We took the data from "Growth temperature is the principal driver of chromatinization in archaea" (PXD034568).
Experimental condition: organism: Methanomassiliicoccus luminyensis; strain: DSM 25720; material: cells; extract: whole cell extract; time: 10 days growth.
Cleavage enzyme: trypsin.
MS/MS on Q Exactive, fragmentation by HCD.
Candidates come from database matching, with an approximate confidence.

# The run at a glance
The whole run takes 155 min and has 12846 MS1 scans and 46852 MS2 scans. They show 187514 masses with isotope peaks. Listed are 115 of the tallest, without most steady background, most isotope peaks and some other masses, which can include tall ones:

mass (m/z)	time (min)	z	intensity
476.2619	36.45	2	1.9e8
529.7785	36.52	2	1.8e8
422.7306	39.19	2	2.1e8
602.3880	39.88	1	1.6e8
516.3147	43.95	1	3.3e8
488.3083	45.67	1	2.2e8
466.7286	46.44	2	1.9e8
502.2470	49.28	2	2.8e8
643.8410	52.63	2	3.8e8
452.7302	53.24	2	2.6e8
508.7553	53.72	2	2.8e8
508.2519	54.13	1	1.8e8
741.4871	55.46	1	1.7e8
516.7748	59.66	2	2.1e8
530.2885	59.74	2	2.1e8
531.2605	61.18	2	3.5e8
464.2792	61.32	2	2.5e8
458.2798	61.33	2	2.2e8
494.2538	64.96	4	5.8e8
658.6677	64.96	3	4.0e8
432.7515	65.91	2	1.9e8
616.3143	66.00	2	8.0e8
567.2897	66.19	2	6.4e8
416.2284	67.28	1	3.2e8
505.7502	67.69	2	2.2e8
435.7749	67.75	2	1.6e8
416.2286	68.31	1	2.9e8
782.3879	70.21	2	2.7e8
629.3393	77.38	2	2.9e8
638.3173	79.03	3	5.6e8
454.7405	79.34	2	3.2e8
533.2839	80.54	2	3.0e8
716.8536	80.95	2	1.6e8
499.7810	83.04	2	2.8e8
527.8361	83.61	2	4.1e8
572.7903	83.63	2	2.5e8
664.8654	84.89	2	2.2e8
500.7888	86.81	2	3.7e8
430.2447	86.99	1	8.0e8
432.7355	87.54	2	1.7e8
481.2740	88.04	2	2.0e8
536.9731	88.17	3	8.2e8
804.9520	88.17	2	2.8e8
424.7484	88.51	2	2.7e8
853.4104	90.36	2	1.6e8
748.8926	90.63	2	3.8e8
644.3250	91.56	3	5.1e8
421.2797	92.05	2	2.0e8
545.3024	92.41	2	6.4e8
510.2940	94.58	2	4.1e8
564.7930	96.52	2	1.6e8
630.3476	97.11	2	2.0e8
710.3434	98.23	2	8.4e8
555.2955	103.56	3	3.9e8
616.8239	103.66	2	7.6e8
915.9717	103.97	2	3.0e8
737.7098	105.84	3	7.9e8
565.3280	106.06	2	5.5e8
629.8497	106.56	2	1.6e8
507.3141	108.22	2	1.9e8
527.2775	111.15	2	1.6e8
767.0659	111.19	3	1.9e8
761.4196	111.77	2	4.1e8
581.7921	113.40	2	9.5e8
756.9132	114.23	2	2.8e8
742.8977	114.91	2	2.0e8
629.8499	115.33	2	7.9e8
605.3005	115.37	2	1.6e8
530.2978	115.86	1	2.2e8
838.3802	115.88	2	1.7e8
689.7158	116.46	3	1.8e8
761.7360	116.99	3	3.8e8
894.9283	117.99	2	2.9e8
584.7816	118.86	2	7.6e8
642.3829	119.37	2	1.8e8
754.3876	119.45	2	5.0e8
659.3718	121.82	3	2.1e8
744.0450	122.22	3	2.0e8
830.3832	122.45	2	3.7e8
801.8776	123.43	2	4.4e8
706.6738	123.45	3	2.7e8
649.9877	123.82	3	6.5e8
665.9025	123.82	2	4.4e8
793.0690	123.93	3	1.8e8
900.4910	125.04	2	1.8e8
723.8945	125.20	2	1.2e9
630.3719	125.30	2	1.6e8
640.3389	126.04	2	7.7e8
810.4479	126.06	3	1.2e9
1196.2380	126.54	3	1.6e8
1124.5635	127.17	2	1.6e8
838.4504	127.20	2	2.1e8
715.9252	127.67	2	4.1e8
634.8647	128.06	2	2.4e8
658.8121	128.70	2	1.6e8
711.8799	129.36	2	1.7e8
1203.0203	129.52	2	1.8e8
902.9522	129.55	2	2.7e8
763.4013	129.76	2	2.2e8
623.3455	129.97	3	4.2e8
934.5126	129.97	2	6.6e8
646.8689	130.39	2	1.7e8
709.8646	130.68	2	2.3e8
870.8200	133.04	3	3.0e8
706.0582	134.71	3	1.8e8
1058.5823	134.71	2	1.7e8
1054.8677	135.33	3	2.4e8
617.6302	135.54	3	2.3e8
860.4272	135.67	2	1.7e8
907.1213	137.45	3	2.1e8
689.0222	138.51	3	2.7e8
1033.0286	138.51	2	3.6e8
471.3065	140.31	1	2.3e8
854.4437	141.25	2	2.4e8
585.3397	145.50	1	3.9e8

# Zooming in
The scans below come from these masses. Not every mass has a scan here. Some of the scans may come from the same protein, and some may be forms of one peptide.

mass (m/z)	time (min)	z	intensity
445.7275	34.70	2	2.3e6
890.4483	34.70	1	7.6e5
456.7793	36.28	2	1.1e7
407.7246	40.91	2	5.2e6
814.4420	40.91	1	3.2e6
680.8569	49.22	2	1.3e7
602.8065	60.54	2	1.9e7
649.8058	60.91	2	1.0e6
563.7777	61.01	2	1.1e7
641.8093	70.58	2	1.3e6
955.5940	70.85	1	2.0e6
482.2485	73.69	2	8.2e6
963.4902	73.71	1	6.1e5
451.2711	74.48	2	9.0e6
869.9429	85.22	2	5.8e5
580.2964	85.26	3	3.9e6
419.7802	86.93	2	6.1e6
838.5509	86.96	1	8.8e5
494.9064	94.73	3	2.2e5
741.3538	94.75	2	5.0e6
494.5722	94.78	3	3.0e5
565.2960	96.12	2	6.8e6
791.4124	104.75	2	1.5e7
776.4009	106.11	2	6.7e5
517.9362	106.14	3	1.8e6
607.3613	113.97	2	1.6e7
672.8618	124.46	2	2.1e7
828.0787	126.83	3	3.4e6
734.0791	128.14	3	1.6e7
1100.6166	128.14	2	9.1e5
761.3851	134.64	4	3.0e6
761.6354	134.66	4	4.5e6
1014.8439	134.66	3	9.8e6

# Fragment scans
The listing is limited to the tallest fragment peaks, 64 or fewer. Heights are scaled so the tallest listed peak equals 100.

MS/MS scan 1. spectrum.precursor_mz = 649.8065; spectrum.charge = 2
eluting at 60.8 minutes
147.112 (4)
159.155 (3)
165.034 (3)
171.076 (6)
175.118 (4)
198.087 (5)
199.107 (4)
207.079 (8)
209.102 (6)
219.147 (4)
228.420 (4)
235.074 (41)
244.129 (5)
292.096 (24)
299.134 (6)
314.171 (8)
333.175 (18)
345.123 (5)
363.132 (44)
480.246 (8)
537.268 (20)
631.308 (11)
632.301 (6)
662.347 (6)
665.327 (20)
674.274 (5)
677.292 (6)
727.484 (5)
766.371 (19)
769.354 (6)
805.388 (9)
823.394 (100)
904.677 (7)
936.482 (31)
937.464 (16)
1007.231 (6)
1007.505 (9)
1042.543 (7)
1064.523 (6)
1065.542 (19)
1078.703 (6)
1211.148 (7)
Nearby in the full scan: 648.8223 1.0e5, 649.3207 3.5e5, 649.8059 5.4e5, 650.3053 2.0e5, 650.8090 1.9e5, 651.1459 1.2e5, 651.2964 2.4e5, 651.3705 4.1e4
Best match: M[Oxidation]SGAIGTGAGFADK (confident)
Protein: Adenylosuccinate lyase (MMINT_10940, R9T6S6, Methanomassiliicoccus intestinalis)
Assignments: y1 at 147.112, y3 at 333.175, y4 at 480.246, y5 at 537.268, y7 at 665.327, y8 at 766.371, y9 at 823.394, y10 at 936.482, y11 at 1007.505, y12 at 1064.523, b2 at 235.074, b3 at 292.096, b4 at 363.132, y2-H2O at 244.129, y9-H2O at 805.388, b2-CH4SO at 171.076, b4-CH4SO at 299.134, b4-H2O at 345.123, a2 at 207.079

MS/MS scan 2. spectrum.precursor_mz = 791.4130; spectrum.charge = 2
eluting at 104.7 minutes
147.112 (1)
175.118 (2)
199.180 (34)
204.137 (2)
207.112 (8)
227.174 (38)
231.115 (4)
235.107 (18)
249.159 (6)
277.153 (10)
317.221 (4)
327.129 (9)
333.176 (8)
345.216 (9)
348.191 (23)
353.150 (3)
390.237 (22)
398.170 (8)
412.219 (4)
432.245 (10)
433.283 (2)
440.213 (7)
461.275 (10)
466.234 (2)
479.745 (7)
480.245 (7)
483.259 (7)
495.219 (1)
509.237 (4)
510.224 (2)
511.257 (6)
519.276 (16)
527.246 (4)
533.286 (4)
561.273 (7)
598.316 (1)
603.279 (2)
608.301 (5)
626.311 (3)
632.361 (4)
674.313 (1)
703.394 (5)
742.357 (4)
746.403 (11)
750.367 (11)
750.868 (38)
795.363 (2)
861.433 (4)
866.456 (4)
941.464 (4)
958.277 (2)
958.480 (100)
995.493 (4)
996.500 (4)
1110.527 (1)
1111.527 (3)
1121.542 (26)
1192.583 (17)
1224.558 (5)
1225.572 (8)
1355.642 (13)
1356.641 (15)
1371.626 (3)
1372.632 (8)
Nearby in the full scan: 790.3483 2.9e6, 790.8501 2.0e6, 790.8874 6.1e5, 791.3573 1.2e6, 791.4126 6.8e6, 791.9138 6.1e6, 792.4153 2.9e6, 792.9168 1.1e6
Best match: ILYAYPDNLSVGEK (confident)
Protein: Methyl coenzyme M reductase system, component A2 (MMINT_06320, R9T5K5, Methanomassiliicoccus intestinalis)
Assignments: y1 at 147.112, y3 at 333.176, y4 at 432.245, y5 at 519.276, y6 at 632.361, y7 at 746.403, y8 at 861.433, y9 at 958.480, y9^2 at 479.745, y10 at 1121.542, y10^2 at 561.273, y11 at 1192.583, y12 at 1355.642, b2 at 227.174, b3 at 390.237, b4 at 461.275, y9-NH3 at 941.464, a2 at 199.180, a4 at 433.283, YA-CO internal at 207.112, YA internal at 235.107, LY-CO internal at 249.159, LY internal at 277.153, PDN internal at 327.129, LYA internal at 348.191, YAY internal at 398.170, PDNL internal at 440.213, YAYP internal at 495.219, LYAY internal at 511.257, PDNLS internal at 527.246, PDNLSV internal at 626.311, y9^2+i at 480.245, y12+i at 1356.641

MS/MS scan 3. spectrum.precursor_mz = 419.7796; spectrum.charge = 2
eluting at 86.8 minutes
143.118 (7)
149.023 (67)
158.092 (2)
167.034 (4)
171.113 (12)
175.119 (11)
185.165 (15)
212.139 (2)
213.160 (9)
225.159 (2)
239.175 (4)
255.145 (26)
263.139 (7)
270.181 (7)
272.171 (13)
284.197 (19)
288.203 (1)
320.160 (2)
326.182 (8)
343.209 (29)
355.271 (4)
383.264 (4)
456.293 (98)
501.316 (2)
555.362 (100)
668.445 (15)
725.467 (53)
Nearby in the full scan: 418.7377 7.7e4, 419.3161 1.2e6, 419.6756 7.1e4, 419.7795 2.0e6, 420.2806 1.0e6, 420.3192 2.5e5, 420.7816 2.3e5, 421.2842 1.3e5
Best match: LGIVLAPR (confident)
Protein: Large ribosomal subunit protein uL1 (rpl1P, R9T3J3, Methanomassiliicoccus intestinalis)
Assignments: y1 at 175.119, y2 at 272.171, y3 at 343.209, y4 at 456.293, y5 at 555.362, y6 at 668.445, y7 at 725.467, b2 at 171.113, b3 at 284.197, b4 at 383.264, y1-NH3 at 158.092, y2-NH3 at 255.145, y3-NH3 at 326.182, a2 at 143.118, a4 at 355.271, IV-CO internal at 185.165, IV internal at 213.160, GIV internal at 270.181

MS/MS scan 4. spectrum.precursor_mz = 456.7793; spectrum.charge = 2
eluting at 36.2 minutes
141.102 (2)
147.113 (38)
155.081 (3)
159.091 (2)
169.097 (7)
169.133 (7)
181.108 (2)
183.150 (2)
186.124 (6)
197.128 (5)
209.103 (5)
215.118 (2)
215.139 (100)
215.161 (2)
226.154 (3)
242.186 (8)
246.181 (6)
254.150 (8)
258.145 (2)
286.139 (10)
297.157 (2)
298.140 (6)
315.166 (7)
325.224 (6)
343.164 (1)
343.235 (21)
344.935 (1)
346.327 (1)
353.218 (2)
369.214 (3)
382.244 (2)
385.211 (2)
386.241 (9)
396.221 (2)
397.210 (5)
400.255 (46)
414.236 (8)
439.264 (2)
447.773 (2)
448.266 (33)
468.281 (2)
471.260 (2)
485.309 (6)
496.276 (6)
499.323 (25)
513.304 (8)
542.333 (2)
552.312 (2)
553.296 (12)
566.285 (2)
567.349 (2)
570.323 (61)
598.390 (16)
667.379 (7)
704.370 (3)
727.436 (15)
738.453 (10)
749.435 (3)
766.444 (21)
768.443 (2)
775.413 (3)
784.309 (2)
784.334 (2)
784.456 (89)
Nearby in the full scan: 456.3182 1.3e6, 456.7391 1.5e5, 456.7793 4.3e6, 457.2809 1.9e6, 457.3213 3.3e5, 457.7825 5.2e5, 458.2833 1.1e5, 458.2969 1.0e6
Best match: KGDIVGPVK (possible); KGDVIGPVK (unlikely)
The order of two neighbouring residues is in doubt.
Assignments for the first candidate: y1 at 147.113, y2 at 246.181, y3 at 343.235, y4 at 400.255, y5 at 499.323, y7 at 727.436, y8 at 784.456, b2 at 186.124, b4 at 414.236, b5 at 513.304, b6 at 570.323, b7 at 667.379, b8 at 766.444, y3-H2O at 325.224, y4-H2O at 382.244, b2-NH3 at 169.097, b4-H2O at 396.221, b4-NH3 at 397.210, b5-NH3 at 496.276, b6-H2O at 552.312, b6-NH3 at 553.296, a4 at 386.241, a5 at 485.309, a6 at 542.333, a8 at 738.453, precursor-H2O^2 at 447.773, precursor-NH3^2 at 448.266, GP internal at 155.081, PV-CO internal at 169.133, PV internal at 197.128, VGP internal at 254.150, GDI internal at 286.139, VGPV internal at 353.218, GDIV internal at 385.211

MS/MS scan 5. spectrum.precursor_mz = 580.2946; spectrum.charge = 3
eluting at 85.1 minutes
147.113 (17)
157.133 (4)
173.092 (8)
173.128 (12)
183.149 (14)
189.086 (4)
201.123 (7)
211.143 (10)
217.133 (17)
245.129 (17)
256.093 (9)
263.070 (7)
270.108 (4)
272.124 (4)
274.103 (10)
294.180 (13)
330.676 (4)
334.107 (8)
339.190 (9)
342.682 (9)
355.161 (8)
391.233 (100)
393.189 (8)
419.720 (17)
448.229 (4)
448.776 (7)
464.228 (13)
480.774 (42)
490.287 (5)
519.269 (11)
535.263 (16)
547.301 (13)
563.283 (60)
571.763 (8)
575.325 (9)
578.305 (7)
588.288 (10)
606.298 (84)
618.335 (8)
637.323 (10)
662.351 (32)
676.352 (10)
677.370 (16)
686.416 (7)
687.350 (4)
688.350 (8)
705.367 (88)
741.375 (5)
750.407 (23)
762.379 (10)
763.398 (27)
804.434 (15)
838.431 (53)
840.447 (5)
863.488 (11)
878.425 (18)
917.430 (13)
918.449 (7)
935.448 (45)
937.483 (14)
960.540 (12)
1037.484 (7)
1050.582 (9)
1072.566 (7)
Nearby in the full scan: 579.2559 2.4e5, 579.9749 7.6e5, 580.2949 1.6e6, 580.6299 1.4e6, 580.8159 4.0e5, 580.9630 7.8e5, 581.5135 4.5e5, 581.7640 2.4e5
Best match: SPAHAAAVVGDTVGDPFK (confident)
Protein: K(+)-insensitive pyrophosphate-energized proton pump (hppA, R9T563, Methanomassiliicoccus intestinalis)
Assignments: y1 at 147.113, y2 at 294.180, y3 at 391.233, y5 at 563.283, y6 at 662.351, y7 at 763.398, y8 at 878.425, y9 at 935.448, b4 at 393.189, b5 at 464.228, b6 at 535.263, b7 at 606.298, b8 at 705.367, b9 at 804.434, y9-H2O at 917.430, b7-H2O at 588.288, b8-H2O at 687.350, a7 at 578.305, a8 at 677.370, TV-CO internal at 173.128, TV internal at 201.123, PF-CO internal at 217.133, PF internal at 245.129, GDT-H2O internal at 256.093, GDP internal at 270.108, VGD internal at 272.124, GDT internal at 274.103, PAHAA internal at 448.229, PAHAAA internal at 519.269

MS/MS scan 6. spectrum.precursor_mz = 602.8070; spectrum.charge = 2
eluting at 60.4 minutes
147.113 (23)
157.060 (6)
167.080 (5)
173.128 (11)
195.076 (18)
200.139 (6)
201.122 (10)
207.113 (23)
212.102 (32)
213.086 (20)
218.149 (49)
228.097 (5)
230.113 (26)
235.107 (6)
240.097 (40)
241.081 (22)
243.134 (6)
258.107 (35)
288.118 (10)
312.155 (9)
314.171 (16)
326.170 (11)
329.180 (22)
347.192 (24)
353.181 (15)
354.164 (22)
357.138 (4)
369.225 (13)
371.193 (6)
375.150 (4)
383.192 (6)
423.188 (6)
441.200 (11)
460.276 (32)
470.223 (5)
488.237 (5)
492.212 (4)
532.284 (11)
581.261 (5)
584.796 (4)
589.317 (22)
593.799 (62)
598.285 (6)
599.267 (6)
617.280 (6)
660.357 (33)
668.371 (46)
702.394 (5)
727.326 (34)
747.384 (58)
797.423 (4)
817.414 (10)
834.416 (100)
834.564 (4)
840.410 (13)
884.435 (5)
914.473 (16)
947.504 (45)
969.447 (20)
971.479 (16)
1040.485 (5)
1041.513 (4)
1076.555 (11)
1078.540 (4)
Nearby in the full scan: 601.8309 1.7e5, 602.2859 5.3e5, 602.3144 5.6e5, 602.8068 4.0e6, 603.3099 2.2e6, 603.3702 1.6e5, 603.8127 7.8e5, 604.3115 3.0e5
Best match: none found

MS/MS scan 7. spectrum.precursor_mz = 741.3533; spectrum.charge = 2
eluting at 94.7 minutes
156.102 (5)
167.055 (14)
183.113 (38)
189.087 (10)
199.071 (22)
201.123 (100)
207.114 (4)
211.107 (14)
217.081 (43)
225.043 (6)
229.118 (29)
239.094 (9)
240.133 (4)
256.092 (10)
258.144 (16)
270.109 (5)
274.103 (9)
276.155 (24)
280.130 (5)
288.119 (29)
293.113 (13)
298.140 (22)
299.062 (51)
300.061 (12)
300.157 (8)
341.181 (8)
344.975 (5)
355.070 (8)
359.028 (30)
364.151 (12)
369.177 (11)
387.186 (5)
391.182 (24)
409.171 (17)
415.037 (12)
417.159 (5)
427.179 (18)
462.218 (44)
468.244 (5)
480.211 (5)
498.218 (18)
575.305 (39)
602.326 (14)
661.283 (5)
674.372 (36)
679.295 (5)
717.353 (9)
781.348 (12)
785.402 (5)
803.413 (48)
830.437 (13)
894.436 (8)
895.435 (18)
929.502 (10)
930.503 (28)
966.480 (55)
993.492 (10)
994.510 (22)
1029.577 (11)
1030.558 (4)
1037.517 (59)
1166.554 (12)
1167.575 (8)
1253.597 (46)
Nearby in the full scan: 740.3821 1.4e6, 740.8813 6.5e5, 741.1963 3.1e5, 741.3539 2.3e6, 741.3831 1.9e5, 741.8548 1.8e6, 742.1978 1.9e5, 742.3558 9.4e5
Best match: EVSEAYEVLADEK (confident)
Protein: Chaperone protein DnaJ (dnaJ, R9T8S1, Methanomassiliicoccus intestinalis)
Assignments: y2 at 276.155, y3 at 391.182, y4 at 462.218, y5 at 575.305, y6 at 674.372, y7 at 803.413, y8 at 966.480, y9 at 1037.517, y10 at 1166.554, y11 at 1253.597, b2 at 229.118, b6 at 679.295, y2-H2O at 258.144, y7-H2O at 785.402, b2-H2O at 211.107, b3-H2O at 298.140, b4-H2O at 427.179, b5-H2O at 498.218, b6-H2O at 661.283, a2 at 201.123, SE-CO internal at 189.087, SE-H2O internal at 199.071, SE internal at 217.081, SEA-H2O internal at 270.109, SEA internal at 288.119, YE internal at 293.113, LAD internal at 300.157, EAY internal at 364.151, VSEA internal at 387.186

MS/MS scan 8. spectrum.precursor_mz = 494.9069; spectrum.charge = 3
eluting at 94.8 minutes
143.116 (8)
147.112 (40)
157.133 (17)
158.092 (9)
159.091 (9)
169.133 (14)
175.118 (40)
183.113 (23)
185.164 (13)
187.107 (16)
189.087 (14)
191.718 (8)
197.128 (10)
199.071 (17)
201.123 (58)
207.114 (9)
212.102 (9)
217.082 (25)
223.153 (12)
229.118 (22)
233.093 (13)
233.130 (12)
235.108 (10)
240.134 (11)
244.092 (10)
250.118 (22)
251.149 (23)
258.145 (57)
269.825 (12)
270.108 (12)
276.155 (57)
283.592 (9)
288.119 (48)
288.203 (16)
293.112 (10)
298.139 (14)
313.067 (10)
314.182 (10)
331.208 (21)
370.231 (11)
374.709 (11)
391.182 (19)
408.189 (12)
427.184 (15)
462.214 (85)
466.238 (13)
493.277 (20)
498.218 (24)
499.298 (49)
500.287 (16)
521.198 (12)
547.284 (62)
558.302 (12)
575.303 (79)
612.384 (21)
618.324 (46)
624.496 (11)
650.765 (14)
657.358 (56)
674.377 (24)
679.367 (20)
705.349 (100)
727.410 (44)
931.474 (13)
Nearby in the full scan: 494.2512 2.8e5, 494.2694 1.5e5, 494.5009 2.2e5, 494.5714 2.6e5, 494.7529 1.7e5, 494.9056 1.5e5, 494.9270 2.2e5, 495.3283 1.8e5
Best match: EVSEAYEVLADEK picked at isotope +1 (confident)
Protein: Chaperone protein DnaJ (dnaJ, R9T8S1, Methanomassiliicoccus intestinalis)
Assignments: y1 at 147.112, y2 at 276.155, y3 at 391.182, y4 at 462.214, y5 at 575.303, y6 at 674.377, b2 at 229.118, y2-H2O at 258.145, b3-H2O at 298.139, b4-H2O at 427.184, b5-H2O at 498.218, a2 at 201.123, SEA-H2O internal at 270.108, SEA internal at 288.119

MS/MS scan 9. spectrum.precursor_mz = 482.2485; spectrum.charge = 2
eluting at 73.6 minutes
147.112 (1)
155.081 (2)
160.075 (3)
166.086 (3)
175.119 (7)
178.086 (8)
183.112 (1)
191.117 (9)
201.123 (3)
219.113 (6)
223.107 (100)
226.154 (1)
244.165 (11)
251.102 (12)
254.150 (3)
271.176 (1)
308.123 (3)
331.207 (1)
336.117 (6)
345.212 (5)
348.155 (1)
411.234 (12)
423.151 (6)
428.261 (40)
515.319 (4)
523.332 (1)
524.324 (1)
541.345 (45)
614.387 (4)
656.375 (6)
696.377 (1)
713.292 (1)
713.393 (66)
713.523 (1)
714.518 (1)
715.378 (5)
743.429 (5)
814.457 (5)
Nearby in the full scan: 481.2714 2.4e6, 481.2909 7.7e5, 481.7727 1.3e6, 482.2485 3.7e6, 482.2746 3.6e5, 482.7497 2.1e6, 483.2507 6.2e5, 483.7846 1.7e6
Best match: SYGDIPGVR (confident)
Protein: Small ribosomal subunit protein uS12 (rps12, M9SHK4, Methanomethylophilus alvi)
Assignments: y1 at 175.119, y3 at 331.207, y4 at 428.261, y5 at 541.345, y5^2 at 271.176, y6 at 656.375, y7 at 713.393, b2 at 251.102, b3 at 308.123, b4 at 423.151, y4-NH3 at 411.234, y5-NH3 at 524.324, a2 at 223.107, PG internal at 155.081, PGV internal at 254.150, YGD internal at 336.117

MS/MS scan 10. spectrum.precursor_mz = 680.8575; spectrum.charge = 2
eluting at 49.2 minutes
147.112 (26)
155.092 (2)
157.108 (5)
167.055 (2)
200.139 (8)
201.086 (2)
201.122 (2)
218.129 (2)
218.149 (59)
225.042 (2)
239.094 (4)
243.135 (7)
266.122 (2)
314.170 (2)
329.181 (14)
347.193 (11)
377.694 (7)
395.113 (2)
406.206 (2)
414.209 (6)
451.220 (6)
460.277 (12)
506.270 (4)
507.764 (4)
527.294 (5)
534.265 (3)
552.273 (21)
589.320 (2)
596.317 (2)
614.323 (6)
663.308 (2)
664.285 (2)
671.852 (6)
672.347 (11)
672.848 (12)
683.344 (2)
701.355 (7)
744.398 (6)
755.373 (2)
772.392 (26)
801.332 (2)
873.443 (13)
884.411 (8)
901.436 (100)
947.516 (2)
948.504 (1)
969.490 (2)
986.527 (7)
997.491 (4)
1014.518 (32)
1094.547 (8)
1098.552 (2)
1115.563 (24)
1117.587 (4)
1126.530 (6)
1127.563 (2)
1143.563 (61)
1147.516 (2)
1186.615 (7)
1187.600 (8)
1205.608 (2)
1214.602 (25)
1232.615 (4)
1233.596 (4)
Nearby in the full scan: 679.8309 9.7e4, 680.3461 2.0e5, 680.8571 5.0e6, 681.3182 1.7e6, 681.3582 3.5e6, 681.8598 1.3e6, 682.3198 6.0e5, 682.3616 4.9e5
Best match: no confident match

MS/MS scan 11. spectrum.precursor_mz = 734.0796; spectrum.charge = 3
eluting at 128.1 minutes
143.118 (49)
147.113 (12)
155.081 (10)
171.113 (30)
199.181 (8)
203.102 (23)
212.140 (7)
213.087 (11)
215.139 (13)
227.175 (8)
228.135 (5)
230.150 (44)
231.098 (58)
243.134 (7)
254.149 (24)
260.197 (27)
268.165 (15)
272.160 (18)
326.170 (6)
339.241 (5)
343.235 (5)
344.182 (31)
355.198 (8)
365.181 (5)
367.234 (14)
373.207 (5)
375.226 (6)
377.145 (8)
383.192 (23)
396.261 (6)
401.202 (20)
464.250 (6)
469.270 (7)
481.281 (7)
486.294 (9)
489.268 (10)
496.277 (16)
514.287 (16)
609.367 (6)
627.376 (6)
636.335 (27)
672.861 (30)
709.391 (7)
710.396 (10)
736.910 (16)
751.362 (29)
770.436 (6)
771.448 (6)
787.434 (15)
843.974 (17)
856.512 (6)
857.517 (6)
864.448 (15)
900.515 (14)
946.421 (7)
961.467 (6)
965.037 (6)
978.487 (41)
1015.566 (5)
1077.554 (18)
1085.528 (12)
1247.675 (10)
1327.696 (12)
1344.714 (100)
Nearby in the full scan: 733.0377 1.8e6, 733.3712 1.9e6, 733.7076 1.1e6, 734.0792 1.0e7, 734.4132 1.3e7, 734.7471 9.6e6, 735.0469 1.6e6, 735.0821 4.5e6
Best match: GITEIITKPGLVNLDFNDIK (confident)
Protein: Cell division protein FtsZ (ftsZ, R9TBE6, Methanomassiliicoccus intestinalis)
Assignments: y1 at 147.113, y2 at 260.197, y3 at 375.226, y4 at 489.268, y5 at 636.335, y6 at 751.362, y7 at 864.448, y8 at 978.487, y9 at 1077.554, y11 at 1247.675, y12 at 1344.714, y12^2 at 672.861, y13^2 at 736.910, y14^2 at 787.434, y15^2 at 843.974, y16^2 at 900.515, y17^2 at 965.037, y18^2 at 1015.566, b2 at 171.113, b3 at 272.160, b4 at 401.202, b5 at 514.287, b6 at 627.376, b8 at 856.512, y8-NH3 at 961.467, y12-NH3 at 1327.696, b3-H2O at 254.149, b4-H2O at 383.192, b5-H2O at 496.277, b6-H2O at 609.367, a2 at 143.118, a4 at 373.207, a5 at 486.294, PG internal at 155.081, II-CO internal at 199.181, TE-CO internal at 203.102, TK-H2O internal at 212.140, TE-H2O internal at 213.087, IT internal at 215.139, II internal at 227.175, NL internal at 228.135, TK internal at 230.150, TE internal at 231.098, EI internal at 243.134, PGL internal at 268.165, ITE-H2O internal at 326.170, ITK internal at 343.235, ITE internal at 344.182, PGLV internal at 367.234, DFN internal at 377.145, KPGL internal at 396.261, PGLVN internal at 481.281, b8+i at 857.517

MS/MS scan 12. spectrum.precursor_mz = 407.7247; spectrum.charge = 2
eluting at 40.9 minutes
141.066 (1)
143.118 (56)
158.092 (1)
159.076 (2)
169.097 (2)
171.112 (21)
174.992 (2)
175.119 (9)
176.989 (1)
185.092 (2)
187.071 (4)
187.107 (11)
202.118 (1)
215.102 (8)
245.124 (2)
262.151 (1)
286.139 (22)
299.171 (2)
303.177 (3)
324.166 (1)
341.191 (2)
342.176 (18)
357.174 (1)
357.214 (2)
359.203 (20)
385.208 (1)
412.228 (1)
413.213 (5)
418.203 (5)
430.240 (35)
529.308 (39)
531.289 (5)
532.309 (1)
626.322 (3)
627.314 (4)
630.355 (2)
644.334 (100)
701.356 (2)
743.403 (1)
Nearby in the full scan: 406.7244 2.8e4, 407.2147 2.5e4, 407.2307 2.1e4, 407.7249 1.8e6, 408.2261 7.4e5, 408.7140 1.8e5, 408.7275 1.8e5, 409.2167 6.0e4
Best match: AVDVAPSR (confident)
Protein: Small ribosomal subunit protein uS7 (rps7, A0A1N5SNB1, Cuniculiplasma divulgatum)
Assignments: y1 at 175.119, y2 at 262.151, y3 at 359.203, y4 at 430.240, y5 at 529.308, y6 at 644.334, y7 at 743.403, b2 at 171.112, b3 at 286.139, b4 at 385.208, y1-NH3 at 158.092, y2-NH3 at 245.124, y3-H2O at 341.191, y3-NH3 at 342.176, y4-H2O at 412.228, y4-NH3 at 413.213, y6-H2O at 626.322, y6-NH3 at 627.314, a2 at 143.118, a4 at 357.214, AP internal at 169.097, PS internal at 185.092, VD-CO internal at 187.107, VD internal at 215.102

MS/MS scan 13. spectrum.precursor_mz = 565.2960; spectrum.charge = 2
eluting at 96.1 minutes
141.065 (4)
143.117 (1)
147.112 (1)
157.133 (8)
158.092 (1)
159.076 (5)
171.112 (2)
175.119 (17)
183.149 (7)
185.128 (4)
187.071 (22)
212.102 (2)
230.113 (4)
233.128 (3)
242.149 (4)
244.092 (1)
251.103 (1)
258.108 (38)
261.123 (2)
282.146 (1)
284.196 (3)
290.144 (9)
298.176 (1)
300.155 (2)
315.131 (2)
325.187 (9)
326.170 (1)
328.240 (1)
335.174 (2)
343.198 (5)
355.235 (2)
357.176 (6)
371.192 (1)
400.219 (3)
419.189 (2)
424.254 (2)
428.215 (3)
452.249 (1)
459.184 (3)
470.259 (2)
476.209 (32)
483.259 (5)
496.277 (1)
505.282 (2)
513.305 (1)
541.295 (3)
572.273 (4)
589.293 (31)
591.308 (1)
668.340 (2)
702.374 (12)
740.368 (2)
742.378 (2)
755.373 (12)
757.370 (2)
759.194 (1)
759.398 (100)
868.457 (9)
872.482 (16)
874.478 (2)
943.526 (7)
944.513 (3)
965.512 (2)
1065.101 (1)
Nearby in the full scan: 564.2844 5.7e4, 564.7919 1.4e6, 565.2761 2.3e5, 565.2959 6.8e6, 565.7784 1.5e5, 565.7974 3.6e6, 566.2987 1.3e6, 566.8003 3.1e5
Best match: ADAIGLLGEDR (confident)
Protein: FeMo cofactor biosynthesis protein NifB (MMINT_06260, R9T5Y3, Methanomassiliicoccus intestinalis)
Assignments: y1 at 175.119, y2 at 290.144, y3 at 419.189, y4 at 476.209, y5 at 589.293, y6 at 702.374, y7 at 759.398, y8 at 872.482, y9 at 943.526, b2 at 187.071, b3 at 258.108, b4 at 371.192, b5 at 428.215, b6 at 541.295, y1-NH3 at 158.092, y4-NH3 at 459.184, y7-NH3 at 742.378, a2 at 159.076, a3 at 230.113, a4 at 343.198, a5 at 400.219, a6 at 513.305, IG-CO internal at 143.117, AI-CO internal at 157.133, IG internal at 171.112, AI internal at 185.128, AIG internal at 242.149, IGL internal at 284.196, DAI internal at 300.155, AIGL internal at 355.235, DAIG internal at 357.176

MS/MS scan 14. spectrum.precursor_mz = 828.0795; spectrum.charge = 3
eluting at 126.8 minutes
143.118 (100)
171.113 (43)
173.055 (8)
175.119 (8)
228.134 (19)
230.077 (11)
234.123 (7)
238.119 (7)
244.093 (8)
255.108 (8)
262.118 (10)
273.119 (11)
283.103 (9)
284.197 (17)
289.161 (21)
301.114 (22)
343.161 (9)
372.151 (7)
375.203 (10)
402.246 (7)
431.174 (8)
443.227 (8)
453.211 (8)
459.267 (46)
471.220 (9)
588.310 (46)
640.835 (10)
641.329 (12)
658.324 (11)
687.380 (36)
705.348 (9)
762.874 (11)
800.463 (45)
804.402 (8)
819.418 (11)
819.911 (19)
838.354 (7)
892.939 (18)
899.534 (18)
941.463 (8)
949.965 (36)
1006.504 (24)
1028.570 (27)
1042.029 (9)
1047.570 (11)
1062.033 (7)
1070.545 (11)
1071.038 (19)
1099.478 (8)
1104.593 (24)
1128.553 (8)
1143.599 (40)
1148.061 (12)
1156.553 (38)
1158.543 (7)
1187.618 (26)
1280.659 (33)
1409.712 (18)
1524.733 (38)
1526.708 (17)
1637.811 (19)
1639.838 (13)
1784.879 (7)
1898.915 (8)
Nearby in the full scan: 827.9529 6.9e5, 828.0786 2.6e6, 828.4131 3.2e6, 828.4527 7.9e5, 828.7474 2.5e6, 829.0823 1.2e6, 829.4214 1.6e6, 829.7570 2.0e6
Best match: AVGDGAINFIDEHDEVLVEGIGGR (confident)
Protein: Small ribosomal subunit protein uS12 (rps12, M9SHK4, Methanomethylophilus alvi)
Assignments: y1 at 175.119, y3 at 289.161, y4 at 402.246, y5 at 459.267, y6 at 588.310, y7 at 687.380, y8 at 800.463, y9 at 899.534, y10 at 1028.570, y11 at 1143.599, y12 at 1280.659, y12^2 at 640.835, y13 at 1409.712, y13^2 at 705.348, y14 at 1524.733, y14^2 at 762.874, y15 at 1637.811, y15^2 at 819.418, y16 at 1784.879, y16^2 at 892.939, y17 at 1898.915, y17^2 at 949.965, y18^2 at 1006.504, y19^2 at 1042.029, y20^2 at 1070.545, y22^2 at 1156.553, y23^3 at 804.402, b2 at 171.113, b3 at 228.134, b4 at 343.161, b6 at 471.220, y20-NH3^2 at 1062.033, y22-NH3^2 at 1148.061, b6-H2O at 453.211, b10-NH3 at 941.463, a2 at 143.118, a6 at 443.227, GD internal at 173.055, GDG internal at 230.077, NF-CO internal at 234.123, DGA internal at 244.093, NF internal at 262.118, GDGA internal at 301.114, INF internal at 375.203, y20^2+i at 1071.038

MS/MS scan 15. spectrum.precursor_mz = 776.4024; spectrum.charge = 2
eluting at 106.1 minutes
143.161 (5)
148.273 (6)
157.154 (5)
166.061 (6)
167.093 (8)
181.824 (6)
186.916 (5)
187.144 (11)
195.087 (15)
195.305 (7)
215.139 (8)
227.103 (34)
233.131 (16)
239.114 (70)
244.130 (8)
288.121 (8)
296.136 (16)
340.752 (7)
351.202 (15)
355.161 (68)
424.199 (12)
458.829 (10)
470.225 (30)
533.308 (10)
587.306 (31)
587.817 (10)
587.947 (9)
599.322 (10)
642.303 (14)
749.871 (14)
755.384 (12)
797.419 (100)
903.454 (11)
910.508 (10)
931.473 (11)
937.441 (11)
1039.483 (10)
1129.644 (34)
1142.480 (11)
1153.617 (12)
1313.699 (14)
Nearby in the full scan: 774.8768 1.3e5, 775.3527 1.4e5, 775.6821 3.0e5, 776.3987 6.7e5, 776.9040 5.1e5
Best match: THGQFAIPTTFGFK (confident)
Protein: Adenylosuccinate lyase (MMINT_10940, R9T6S6, Methanomassiliicoccus intestinalis)
Assignments: y3 at 351.202, y5 at 599.322, y7 at 797.419, y8 at 910.508, y12 at 1313.699, b2 at 239.114, b3 at 296.136, b4 at 424.199, b6 at 642.303, b7 at 755.384

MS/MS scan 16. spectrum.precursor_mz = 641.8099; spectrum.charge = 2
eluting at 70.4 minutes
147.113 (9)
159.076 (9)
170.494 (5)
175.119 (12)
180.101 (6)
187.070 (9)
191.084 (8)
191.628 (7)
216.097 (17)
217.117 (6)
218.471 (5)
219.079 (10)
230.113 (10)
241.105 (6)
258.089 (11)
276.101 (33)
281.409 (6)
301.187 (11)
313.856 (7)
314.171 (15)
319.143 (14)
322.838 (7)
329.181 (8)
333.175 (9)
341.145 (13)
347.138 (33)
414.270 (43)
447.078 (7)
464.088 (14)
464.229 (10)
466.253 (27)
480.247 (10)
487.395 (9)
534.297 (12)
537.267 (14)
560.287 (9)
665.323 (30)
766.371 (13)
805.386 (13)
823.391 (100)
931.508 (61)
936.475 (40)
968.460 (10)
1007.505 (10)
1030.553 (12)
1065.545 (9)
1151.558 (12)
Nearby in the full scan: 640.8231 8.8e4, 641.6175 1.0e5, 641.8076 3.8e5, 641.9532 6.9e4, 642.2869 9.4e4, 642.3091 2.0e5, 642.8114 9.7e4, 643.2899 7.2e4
Relative to scan 1, the neutral mass is about 15.99 Da lighter. Shared peaks include that scan's y3, y4, y5, y7, y8, y9, y10 and y11. Moved by the same mass: that scan's b2 to 219.079, b3 to 276.101, b4 to 347.138.
Best match: MSGAIGTGAGFADK (confident)
Protein: Adenylosuccinate lyase (MMINT_10940, R9T6S6, Methanomassiliicoccus intestinalis)
Assignments: y1 at 147.113, y3 at 333.175, y4 at 480.247, y5 at 537.267, y7 at 665.323, y8 at 766.371, y9 at 823.391, y10 at 936.475, y11 at 1007.505, y13 at 1151.558, b2 at 219.079, b3 at 276.101, b4 at 347.138, y9-H2O at 805.386, b3-H2O at 258.089, a2 at 191.084, a4 at 319.143, GT internal at 159.076, AD internal at 187.070, SGA internal at 216.097, TGA internal at 230.113, SGAI internal at 329.181

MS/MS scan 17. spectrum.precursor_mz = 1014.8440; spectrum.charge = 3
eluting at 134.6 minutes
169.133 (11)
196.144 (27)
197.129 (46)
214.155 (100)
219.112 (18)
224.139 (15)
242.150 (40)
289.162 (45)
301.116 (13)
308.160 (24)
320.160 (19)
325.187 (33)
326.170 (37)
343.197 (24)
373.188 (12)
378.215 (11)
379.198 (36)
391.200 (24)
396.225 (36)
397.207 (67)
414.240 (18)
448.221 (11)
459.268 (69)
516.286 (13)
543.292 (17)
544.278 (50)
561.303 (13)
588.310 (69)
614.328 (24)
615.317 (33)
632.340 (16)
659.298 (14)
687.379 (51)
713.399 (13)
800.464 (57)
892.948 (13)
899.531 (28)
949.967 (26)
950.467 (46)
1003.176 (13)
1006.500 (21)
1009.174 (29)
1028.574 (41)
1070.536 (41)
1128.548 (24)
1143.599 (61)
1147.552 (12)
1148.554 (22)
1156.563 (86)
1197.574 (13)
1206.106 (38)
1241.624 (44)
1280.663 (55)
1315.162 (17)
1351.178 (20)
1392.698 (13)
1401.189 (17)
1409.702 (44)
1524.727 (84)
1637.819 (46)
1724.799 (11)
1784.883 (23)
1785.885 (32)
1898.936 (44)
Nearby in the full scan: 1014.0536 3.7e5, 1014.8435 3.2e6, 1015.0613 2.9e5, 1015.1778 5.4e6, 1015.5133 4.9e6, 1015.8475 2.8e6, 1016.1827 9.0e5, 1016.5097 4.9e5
Relative to scan 14, the neutral mass is about 560.29 Da heavier. The peaks in common include that scan's y15, y16, y16^2, y17, y17^2, y18^2, y20^2 and y22^2.
Best match: QITAFAVGDGAINFIDEHDEVLVEGIGGR (confident)
Protein: Small ribosomal subunit protein uS12 (rps12, M9SHK4, Methanomethylophilus alvi)
Assignments: y3 at 289.162, y5 at 459.268, y6 at 588.310, y7 at 687.379, y8 at 800.464, y9 at 899.531, y10 at 1028.574, y11 at 1143.599, y12 at 1280.663, y13 at 1409.702, y14 at 1524.727, y15 at 1637.819, y16 at 1784.883, y16^2 at 892.948, y17 at 1898.936, y17^2 at 949.967, y18^2 at 1006.500, y20^2 at 1070.536, y22^2 at 1156.563, y23^2 at 1206.106, y24^2 at 1241.624, y25^2 at 1315.162, y27^2 at 1401.189, b2 at 242.150, b3 at 343.197, b4 at 414.240, b5 at 561.303, b6 at 632.340, b18^2 at 950.467, y22-H2O^2 at 1147.552, y23-NH3^2 at 1197.574, b2-H2O at 224.139, b3-H2O at 325.187, b3-NH3 at 326.170, b4-H2O at 396.225, b4-NH3 at 397.207, b5-H2O at 543.292, b5-NH3 at 544.278, b6-H2O at 614.328, b6-NH3 at 615.317, b7-H2O at 713.399, a2 at 214.155, precursor-NH3^3 at 1009.174, AF internal at 219.112, GDGA internal at 301.116, TAF internal at 320.160, TAFA internal at 391.200, y16+i at 1785.885

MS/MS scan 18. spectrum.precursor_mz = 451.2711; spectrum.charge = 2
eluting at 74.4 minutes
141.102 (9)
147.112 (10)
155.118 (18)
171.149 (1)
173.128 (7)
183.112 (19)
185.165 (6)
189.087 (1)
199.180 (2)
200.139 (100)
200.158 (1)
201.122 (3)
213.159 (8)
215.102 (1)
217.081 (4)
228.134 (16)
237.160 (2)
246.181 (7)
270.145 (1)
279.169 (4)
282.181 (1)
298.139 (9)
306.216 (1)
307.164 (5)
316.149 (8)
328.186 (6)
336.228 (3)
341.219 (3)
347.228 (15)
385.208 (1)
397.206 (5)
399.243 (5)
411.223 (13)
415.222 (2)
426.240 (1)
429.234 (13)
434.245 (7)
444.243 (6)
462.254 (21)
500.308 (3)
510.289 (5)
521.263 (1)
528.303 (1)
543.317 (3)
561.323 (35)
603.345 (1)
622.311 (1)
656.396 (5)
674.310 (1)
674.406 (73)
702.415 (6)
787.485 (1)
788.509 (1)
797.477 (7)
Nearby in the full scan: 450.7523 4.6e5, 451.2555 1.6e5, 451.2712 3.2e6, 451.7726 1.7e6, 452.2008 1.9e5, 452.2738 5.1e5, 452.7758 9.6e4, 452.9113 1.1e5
Best match: NILVDTVK (confident)
Protein: Flavodoxin/nitric oxide synthase (MMINT_09040, R9TA64, Methanomassiliicoccus intestinalis)
Assignments: y1 at 147.112, y2 at 246.181, y3 at 347.228, y4 at 462.254, y5 at 561.323, y6 at 674.406, y7 at 787.485, b2 at 228.134, b3 at 341.219, y4-H2O at 444.243, y5-H2O at 543.317, y6-H2O at 656.396, a2 at 200.139, TV-CO internal at 173.128, TV-H2O internal at 183.112, LV-CO internal at 185.165, DT-CO internal at 189.087, TV internal at 201.122, LV internal at 213.159, VD internal at 215.102, DT internal at 217.081, VDT-H2O internal at 298.139, VDT internal at 316.149, LVD internal at 328.186, LVDT internal at 429.234

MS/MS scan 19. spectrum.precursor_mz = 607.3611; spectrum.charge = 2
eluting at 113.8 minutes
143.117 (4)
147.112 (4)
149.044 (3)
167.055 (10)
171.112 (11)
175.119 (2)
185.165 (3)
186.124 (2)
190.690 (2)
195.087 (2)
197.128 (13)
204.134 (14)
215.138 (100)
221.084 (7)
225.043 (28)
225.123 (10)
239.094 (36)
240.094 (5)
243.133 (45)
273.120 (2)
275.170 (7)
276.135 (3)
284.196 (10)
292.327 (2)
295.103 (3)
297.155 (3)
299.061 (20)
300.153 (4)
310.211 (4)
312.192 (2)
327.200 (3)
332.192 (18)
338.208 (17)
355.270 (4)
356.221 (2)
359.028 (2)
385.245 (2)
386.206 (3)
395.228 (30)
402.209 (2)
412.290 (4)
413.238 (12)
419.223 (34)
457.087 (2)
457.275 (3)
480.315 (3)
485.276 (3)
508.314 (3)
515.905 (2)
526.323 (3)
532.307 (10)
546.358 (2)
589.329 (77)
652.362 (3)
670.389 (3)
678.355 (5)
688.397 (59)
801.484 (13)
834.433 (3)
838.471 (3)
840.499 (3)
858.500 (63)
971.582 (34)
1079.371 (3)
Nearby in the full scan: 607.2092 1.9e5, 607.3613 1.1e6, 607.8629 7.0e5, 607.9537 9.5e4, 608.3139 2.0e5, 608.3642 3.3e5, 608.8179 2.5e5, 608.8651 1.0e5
Best match: no reliable match

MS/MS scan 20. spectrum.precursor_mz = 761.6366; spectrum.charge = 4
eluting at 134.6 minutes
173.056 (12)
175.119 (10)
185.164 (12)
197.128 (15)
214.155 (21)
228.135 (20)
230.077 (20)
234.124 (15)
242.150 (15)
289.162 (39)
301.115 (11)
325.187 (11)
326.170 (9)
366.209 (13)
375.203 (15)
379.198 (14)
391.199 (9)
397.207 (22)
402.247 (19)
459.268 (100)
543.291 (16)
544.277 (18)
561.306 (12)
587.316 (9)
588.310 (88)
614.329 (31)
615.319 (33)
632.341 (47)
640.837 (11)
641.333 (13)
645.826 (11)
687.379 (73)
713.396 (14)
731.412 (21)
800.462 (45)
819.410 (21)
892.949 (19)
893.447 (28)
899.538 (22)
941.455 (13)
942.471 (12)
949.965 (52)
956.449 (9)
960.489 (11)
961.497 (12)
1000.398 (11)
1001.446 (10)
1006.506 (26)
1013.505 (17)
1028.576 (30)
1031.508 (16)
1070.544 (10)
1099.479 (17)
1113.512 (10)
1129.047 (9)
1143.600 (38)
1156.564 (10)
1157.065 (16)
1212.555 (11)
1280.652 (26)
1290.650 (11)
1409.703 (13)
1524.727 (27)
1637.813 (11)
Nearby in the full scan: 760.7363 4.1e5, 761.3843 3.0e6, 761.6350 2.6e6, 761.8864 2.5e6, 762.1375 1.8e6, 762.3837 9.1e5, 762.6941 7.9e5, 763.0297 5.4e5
Best match: QITAFAVGDGAINFIDEHDEVLVEGIGGR picked at isotope +1 (confident)
Protein: Small ribosomal subunit protein uS12 (rps12, M9SHK4, Methanomethylophilus alvi)
Assignments: y1 at 175.119, y3 at 289.162, y4 at 402.247, y5 at 459.268, y6 at 588.310, y7 at 687.379, y8 at 800.462, y9 at 899.538, y10 at 1028.576, y11 at 1143.600, y12 at 1280.652, y12^2 at 640.837, y13 at 1409.703, y14 at 1524.727, y15 at 1637.813, y15^2 at 819.410, y16^2 at 892.949, y17^2 at 949.965, y18^2 at 1006.506, y20^2 at 1070.544, y22^2 at 1156.564, b2 at 242.150, b5 at 561.306, b6 at 632.341, b7 at 731.412, b11 at 1031.508, b3-H2O at 325.187, b3-NH3 at 326.170, b4-NH3 at 397.207, b5-H2O at 543.291, b5-NH3 at 544.277, b6-H2O at 614.329, b6-NH3 at 615.319, b7-H2O at 713.396, b10-H2O at 942.471, b11-H2O at 1013.505, b18-H2O^2 at 941.455, b21-NH3^2 at 1113.512, a2 at 214.155, GD internal at 173.056, IN internal at 228.135, GDG internal at 230.077, GDGA internal at 301.115, INF internal at 375.203, TAFA internal at 391.199, y16^2+i at 893.447, y22^2+i at 1157.065

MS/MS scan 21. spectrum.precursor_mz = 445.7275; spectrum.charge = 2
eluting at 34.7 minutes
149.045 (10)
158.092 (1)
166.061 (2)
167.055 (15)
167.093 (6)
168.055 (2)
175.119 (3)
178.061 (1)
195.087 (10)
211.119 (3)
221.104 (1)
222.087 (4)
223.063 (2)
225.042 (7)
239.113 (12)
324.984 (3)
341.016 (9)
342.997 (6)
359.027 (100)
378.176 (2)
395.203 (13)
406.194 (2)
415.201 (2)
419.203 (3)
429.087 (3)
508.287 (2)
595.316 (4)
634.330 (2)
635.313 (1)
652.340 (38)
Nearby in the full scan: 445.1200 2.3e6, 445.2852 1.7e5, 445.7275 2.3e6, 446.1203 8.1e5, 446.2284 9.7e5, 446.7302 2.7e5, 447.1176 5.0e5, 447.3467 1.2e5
Best match: THGSLGYR (confident)
Protein: Large ribosomal subunit protein uL30 (rpl30p, R9T536, Methanomassiliicoccus intestinalis)
Assignments: y1 at 175.119, y3 at 395.203, y4 at 508.287, y5 at 595.316, y6 at 652.340, b2 at 239.113, y1-NH3 at 158.092, y3-NH3 at 378.176, y6-H2O at 634.330, y6-NH3 at 635.313, b2-H2O at 221.104, a2 at 211.119

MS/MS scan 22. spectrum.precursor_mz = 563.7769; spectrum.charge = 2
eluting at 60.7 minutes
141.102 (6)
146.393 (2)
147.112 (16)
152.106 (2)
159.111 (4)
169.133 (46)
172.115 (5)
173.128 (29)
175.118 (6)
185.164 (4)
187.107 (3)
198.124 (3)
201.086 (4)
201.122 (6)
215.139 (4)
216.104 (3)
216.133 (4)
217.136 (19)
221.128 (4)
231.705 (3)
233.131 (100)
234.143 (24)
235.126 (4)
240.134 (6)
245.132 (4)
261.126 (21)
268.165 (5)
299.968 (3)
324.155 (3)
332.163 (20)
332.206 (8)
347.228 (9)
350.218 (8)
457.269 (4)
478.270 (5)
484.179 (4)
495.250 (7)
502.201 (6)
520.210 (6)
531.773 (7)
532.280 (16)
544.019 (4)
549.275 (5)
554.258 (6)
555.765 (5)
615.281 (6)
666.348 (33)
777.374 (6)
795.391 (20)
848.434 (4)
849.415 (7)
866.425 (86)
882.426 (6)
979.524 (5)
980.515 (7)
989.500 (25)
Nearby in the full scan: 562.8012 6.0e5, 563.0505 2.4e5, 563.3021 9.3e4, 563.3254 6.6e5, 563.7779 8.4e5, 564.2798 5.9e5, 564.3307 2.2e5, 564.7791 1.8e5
Best match: M[Oxidation]IAESFDGLK (likely)
Protein: Putative arsenical pump-driving ATPase (MMALV_13630, M9SCS3, Methanomethylophilus alvi), if the peptide is right
Assignments: y1 at 147.112, y6 at 666.348, y7 at 795.391, y8 at 866.425, y9 at 979.524, b2 at 261.126, b3 at 332.163, y7-H2O at 777.374, y8-NH3 at 849.415, b3-CH4SO at 268.165, a2 at 233.131, precursor-CH4SO^2 at 531.773, AE internal at 201.086

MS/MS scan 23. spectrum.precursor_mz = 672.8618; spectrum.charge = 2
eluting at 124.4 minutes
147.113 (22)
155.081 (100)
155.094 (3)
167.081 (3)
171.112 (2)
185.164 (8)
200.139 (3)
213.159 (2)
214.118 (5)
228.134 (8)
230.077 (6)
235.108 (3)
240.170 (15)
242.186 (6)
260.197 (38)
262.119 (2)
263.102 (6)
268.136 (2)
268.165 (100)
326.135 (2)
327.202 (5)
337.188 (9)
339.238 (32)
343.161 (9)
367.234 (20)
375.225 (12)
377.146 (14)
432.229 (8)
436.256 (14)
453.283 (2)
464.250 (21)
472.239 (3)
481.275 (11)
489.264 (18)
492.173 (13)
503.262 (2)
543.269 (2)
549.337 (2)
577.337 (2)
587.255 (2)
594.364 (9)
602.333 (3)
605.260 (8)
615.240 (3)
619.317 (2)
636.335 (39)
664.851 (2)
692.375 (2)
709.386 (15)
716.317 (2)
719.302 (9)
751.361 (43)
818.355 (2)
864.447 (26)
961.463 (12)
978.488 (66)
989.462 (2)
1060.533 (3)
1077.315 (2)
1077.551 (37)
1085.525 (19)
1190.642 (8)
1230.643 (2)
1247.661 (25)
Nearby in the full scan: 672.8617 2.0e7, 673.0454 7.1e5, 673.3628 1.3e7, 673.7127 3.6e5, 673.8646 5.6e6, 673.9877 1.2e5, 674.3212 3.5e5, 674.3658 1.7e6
Against scan 11, this peptide measures about 855.51 Da lighter. Recurring here: that scan's y3, y4, y5, y6, y7, y8, y9 and y11.
Best match: PGLVNLDFNDIK (confident)
Protein: Cell division protein FtsZ (ftsZ, R9TBE6, Methanomassiliicoccus intestinalis)
Assignments: y1 at 147.113, y2 at 260.197, y3 at 375.225, y4 at 489.264, y5 at 636.335, y6 at 751.361, y7 at 864.447, y8 at 978.488, y9 at 1077.551, y10 at 1190.642, y11 at 1247.661, b2 at 155.081, b3 at 268.165, b4 at 367.234, b5 at 481.275, b6 at 594.364, b7 at 709.386, b10 at 1085.525, y2-H2O at 242.186, y4-NH3 at 472.239, y8-NH3 at 961.463, y9-NH3 at 1060.533, y11-NH3 at 1230.643, b5-NH3 at 464.250, b6-NH3 at 577.337, a3 at 240.170, a4 at 339.238, a5 at 453.283, GL internal at 171.112, LV-CO internal at 185.164, NL-CO internal at 200.139, LV internal at 213.159, VN internal at 214.118, NL internal at 228.134, ND internal at 230.077, DF-CO internal at 235.108, FN internal at 262.119, DF internal at 263.102, LVN internal at 327.202, NLD internal at 343.161, DFN internal at 377.146, DFND internal at 492.173

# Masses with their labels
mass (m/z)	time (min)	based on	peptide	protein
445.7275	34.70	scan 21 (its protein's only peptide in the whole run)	THGSLGYR	rpl30p (rests on one peptide)
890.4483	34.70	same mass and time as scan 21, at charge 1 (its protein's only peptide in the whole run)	THGSLGYR	rpl30p (rests on one peptide)
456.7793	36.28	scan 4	KGDIVGPVK (uncertain)	-
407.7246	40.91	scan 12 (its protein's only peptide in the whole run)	AVDVAPSR	rps7 (rests on one peptide)
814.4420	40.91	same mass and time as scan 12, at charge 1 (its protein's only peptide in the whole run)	AVDVAPSR	rps7 (rests on one peptide)
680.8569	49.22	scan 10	unknown	-
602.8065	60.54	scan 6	unknown	-
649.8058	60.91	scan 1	M[Oxidation]SGAIGTGAGFADK	Adenylosuccinate lyase (R9T6S6)
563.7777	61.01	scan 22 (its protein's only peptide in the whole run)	M[Oxidation]IAESFDGLK (uncertain)	Putative arsenical pump-driving ATPase (M9SCS3), if the peptide is right (rests on one peptide)
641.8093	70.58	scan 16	MSGAIGTGAGFADK	Adenylosuccinate lyase (R9T6S6)
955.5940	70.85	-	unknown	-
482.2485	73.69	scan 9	SYGDIPGVR	rps12
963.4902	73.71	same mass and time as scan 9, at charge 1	SYGDIPGVR	rps12
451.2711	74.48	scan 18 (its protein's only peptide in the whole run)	NILVDTVK	Flavodoxin/nitric oxide synthase (R9TA64) (rests on one peptide)
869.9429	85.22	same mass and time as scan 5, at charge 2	SPAHAAAVVGDTVGDPFK	hppA
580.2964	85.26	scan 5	SPAHAAAVVGDTVGDPFK	hppA
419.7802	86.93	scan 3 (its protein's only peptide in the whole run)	LGIVLAPR	rpl1P (rests on one peptide)
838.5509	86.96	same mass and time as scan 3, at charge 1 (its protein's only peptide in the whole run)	LGIVLAPR	rpl1P (rests on one peptide)
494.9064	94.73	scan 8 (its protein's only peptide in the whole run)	EVSEAYEVLADEK picked at isotope +1	dnaJ (rests on one peptide)
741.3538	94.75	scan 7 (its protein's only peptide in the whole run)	EVSEAYEVLADEK	dnaJ (rests on one peptide)
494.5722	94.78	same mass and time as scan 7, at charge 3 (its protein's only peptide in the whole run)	EVSEAYEVLADEK	dnaJ (rests on one peptide)
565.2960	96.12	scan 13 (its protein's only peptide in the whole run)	ADAIGLLGEDR	FeMo cofactor biosynthesis protein NifB (R9T5Y3) (rests on one peptide)
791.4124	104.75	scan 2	ILYAYPDNLSVGEK	Methyl coenzyme M reductase system, component A2 (R9T5K5)
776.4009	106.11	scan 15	THGQFAIPTTFGFK	Adenylosuccinate lyase (R9T6S6)
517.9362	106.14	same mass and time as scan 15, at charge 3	THGQFAIPTTFGFK	Adenylosuccinate lyase (R9T6S6)
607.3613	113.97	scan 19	unknown	-
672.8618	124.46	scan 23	PGLVNLDFNDIK	ftsZ
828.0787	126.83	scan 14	AVGDGAINFIDEHDEVLVEGIGGR	rps12
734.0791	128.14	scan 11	GITEIITKPGLVNLDFNDIK	ftsZ
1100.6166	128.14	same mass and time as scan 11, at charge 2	GITEIITKPGLVNLDFNDIK	ftsZ
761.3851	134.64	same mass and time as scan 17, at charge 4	QITAFAVGDGAINFIDEHDEVLVEGIGGR	rps12
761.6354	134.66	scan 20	QITAFAVGDGAINFIDEHDEVLVEGIGGR picked at isotope +1	rps12
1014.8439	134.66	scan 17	QITAFAVGDGAINFIDEHDEVLVEGIGGR	rps12

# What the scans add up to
- Scans 1, 15 and 16: 2 peptides of Adenylosuccinate lyase (MMINT_10940, R9T6S6, Methanomassiliicoccus intestinalis). These scans cover residues 148-161 and 188-201 of its 453 residues.
- Scans 9, 14, 17 and 20: 3 peptides of Small ribosomal subunit protein uS12 (rps12, M9SHK4, Methanomethylophilus alvi). These scans cover residues 78-106 and 110-118 of its 142 residues.
- Scans 11 and 23: 2 peptides of Cell division protein FtsZ (ftsZ, R9TBE6, Methanomassiliicoccus intestinalis). These scans cover residues 238-257 of its 382 residues.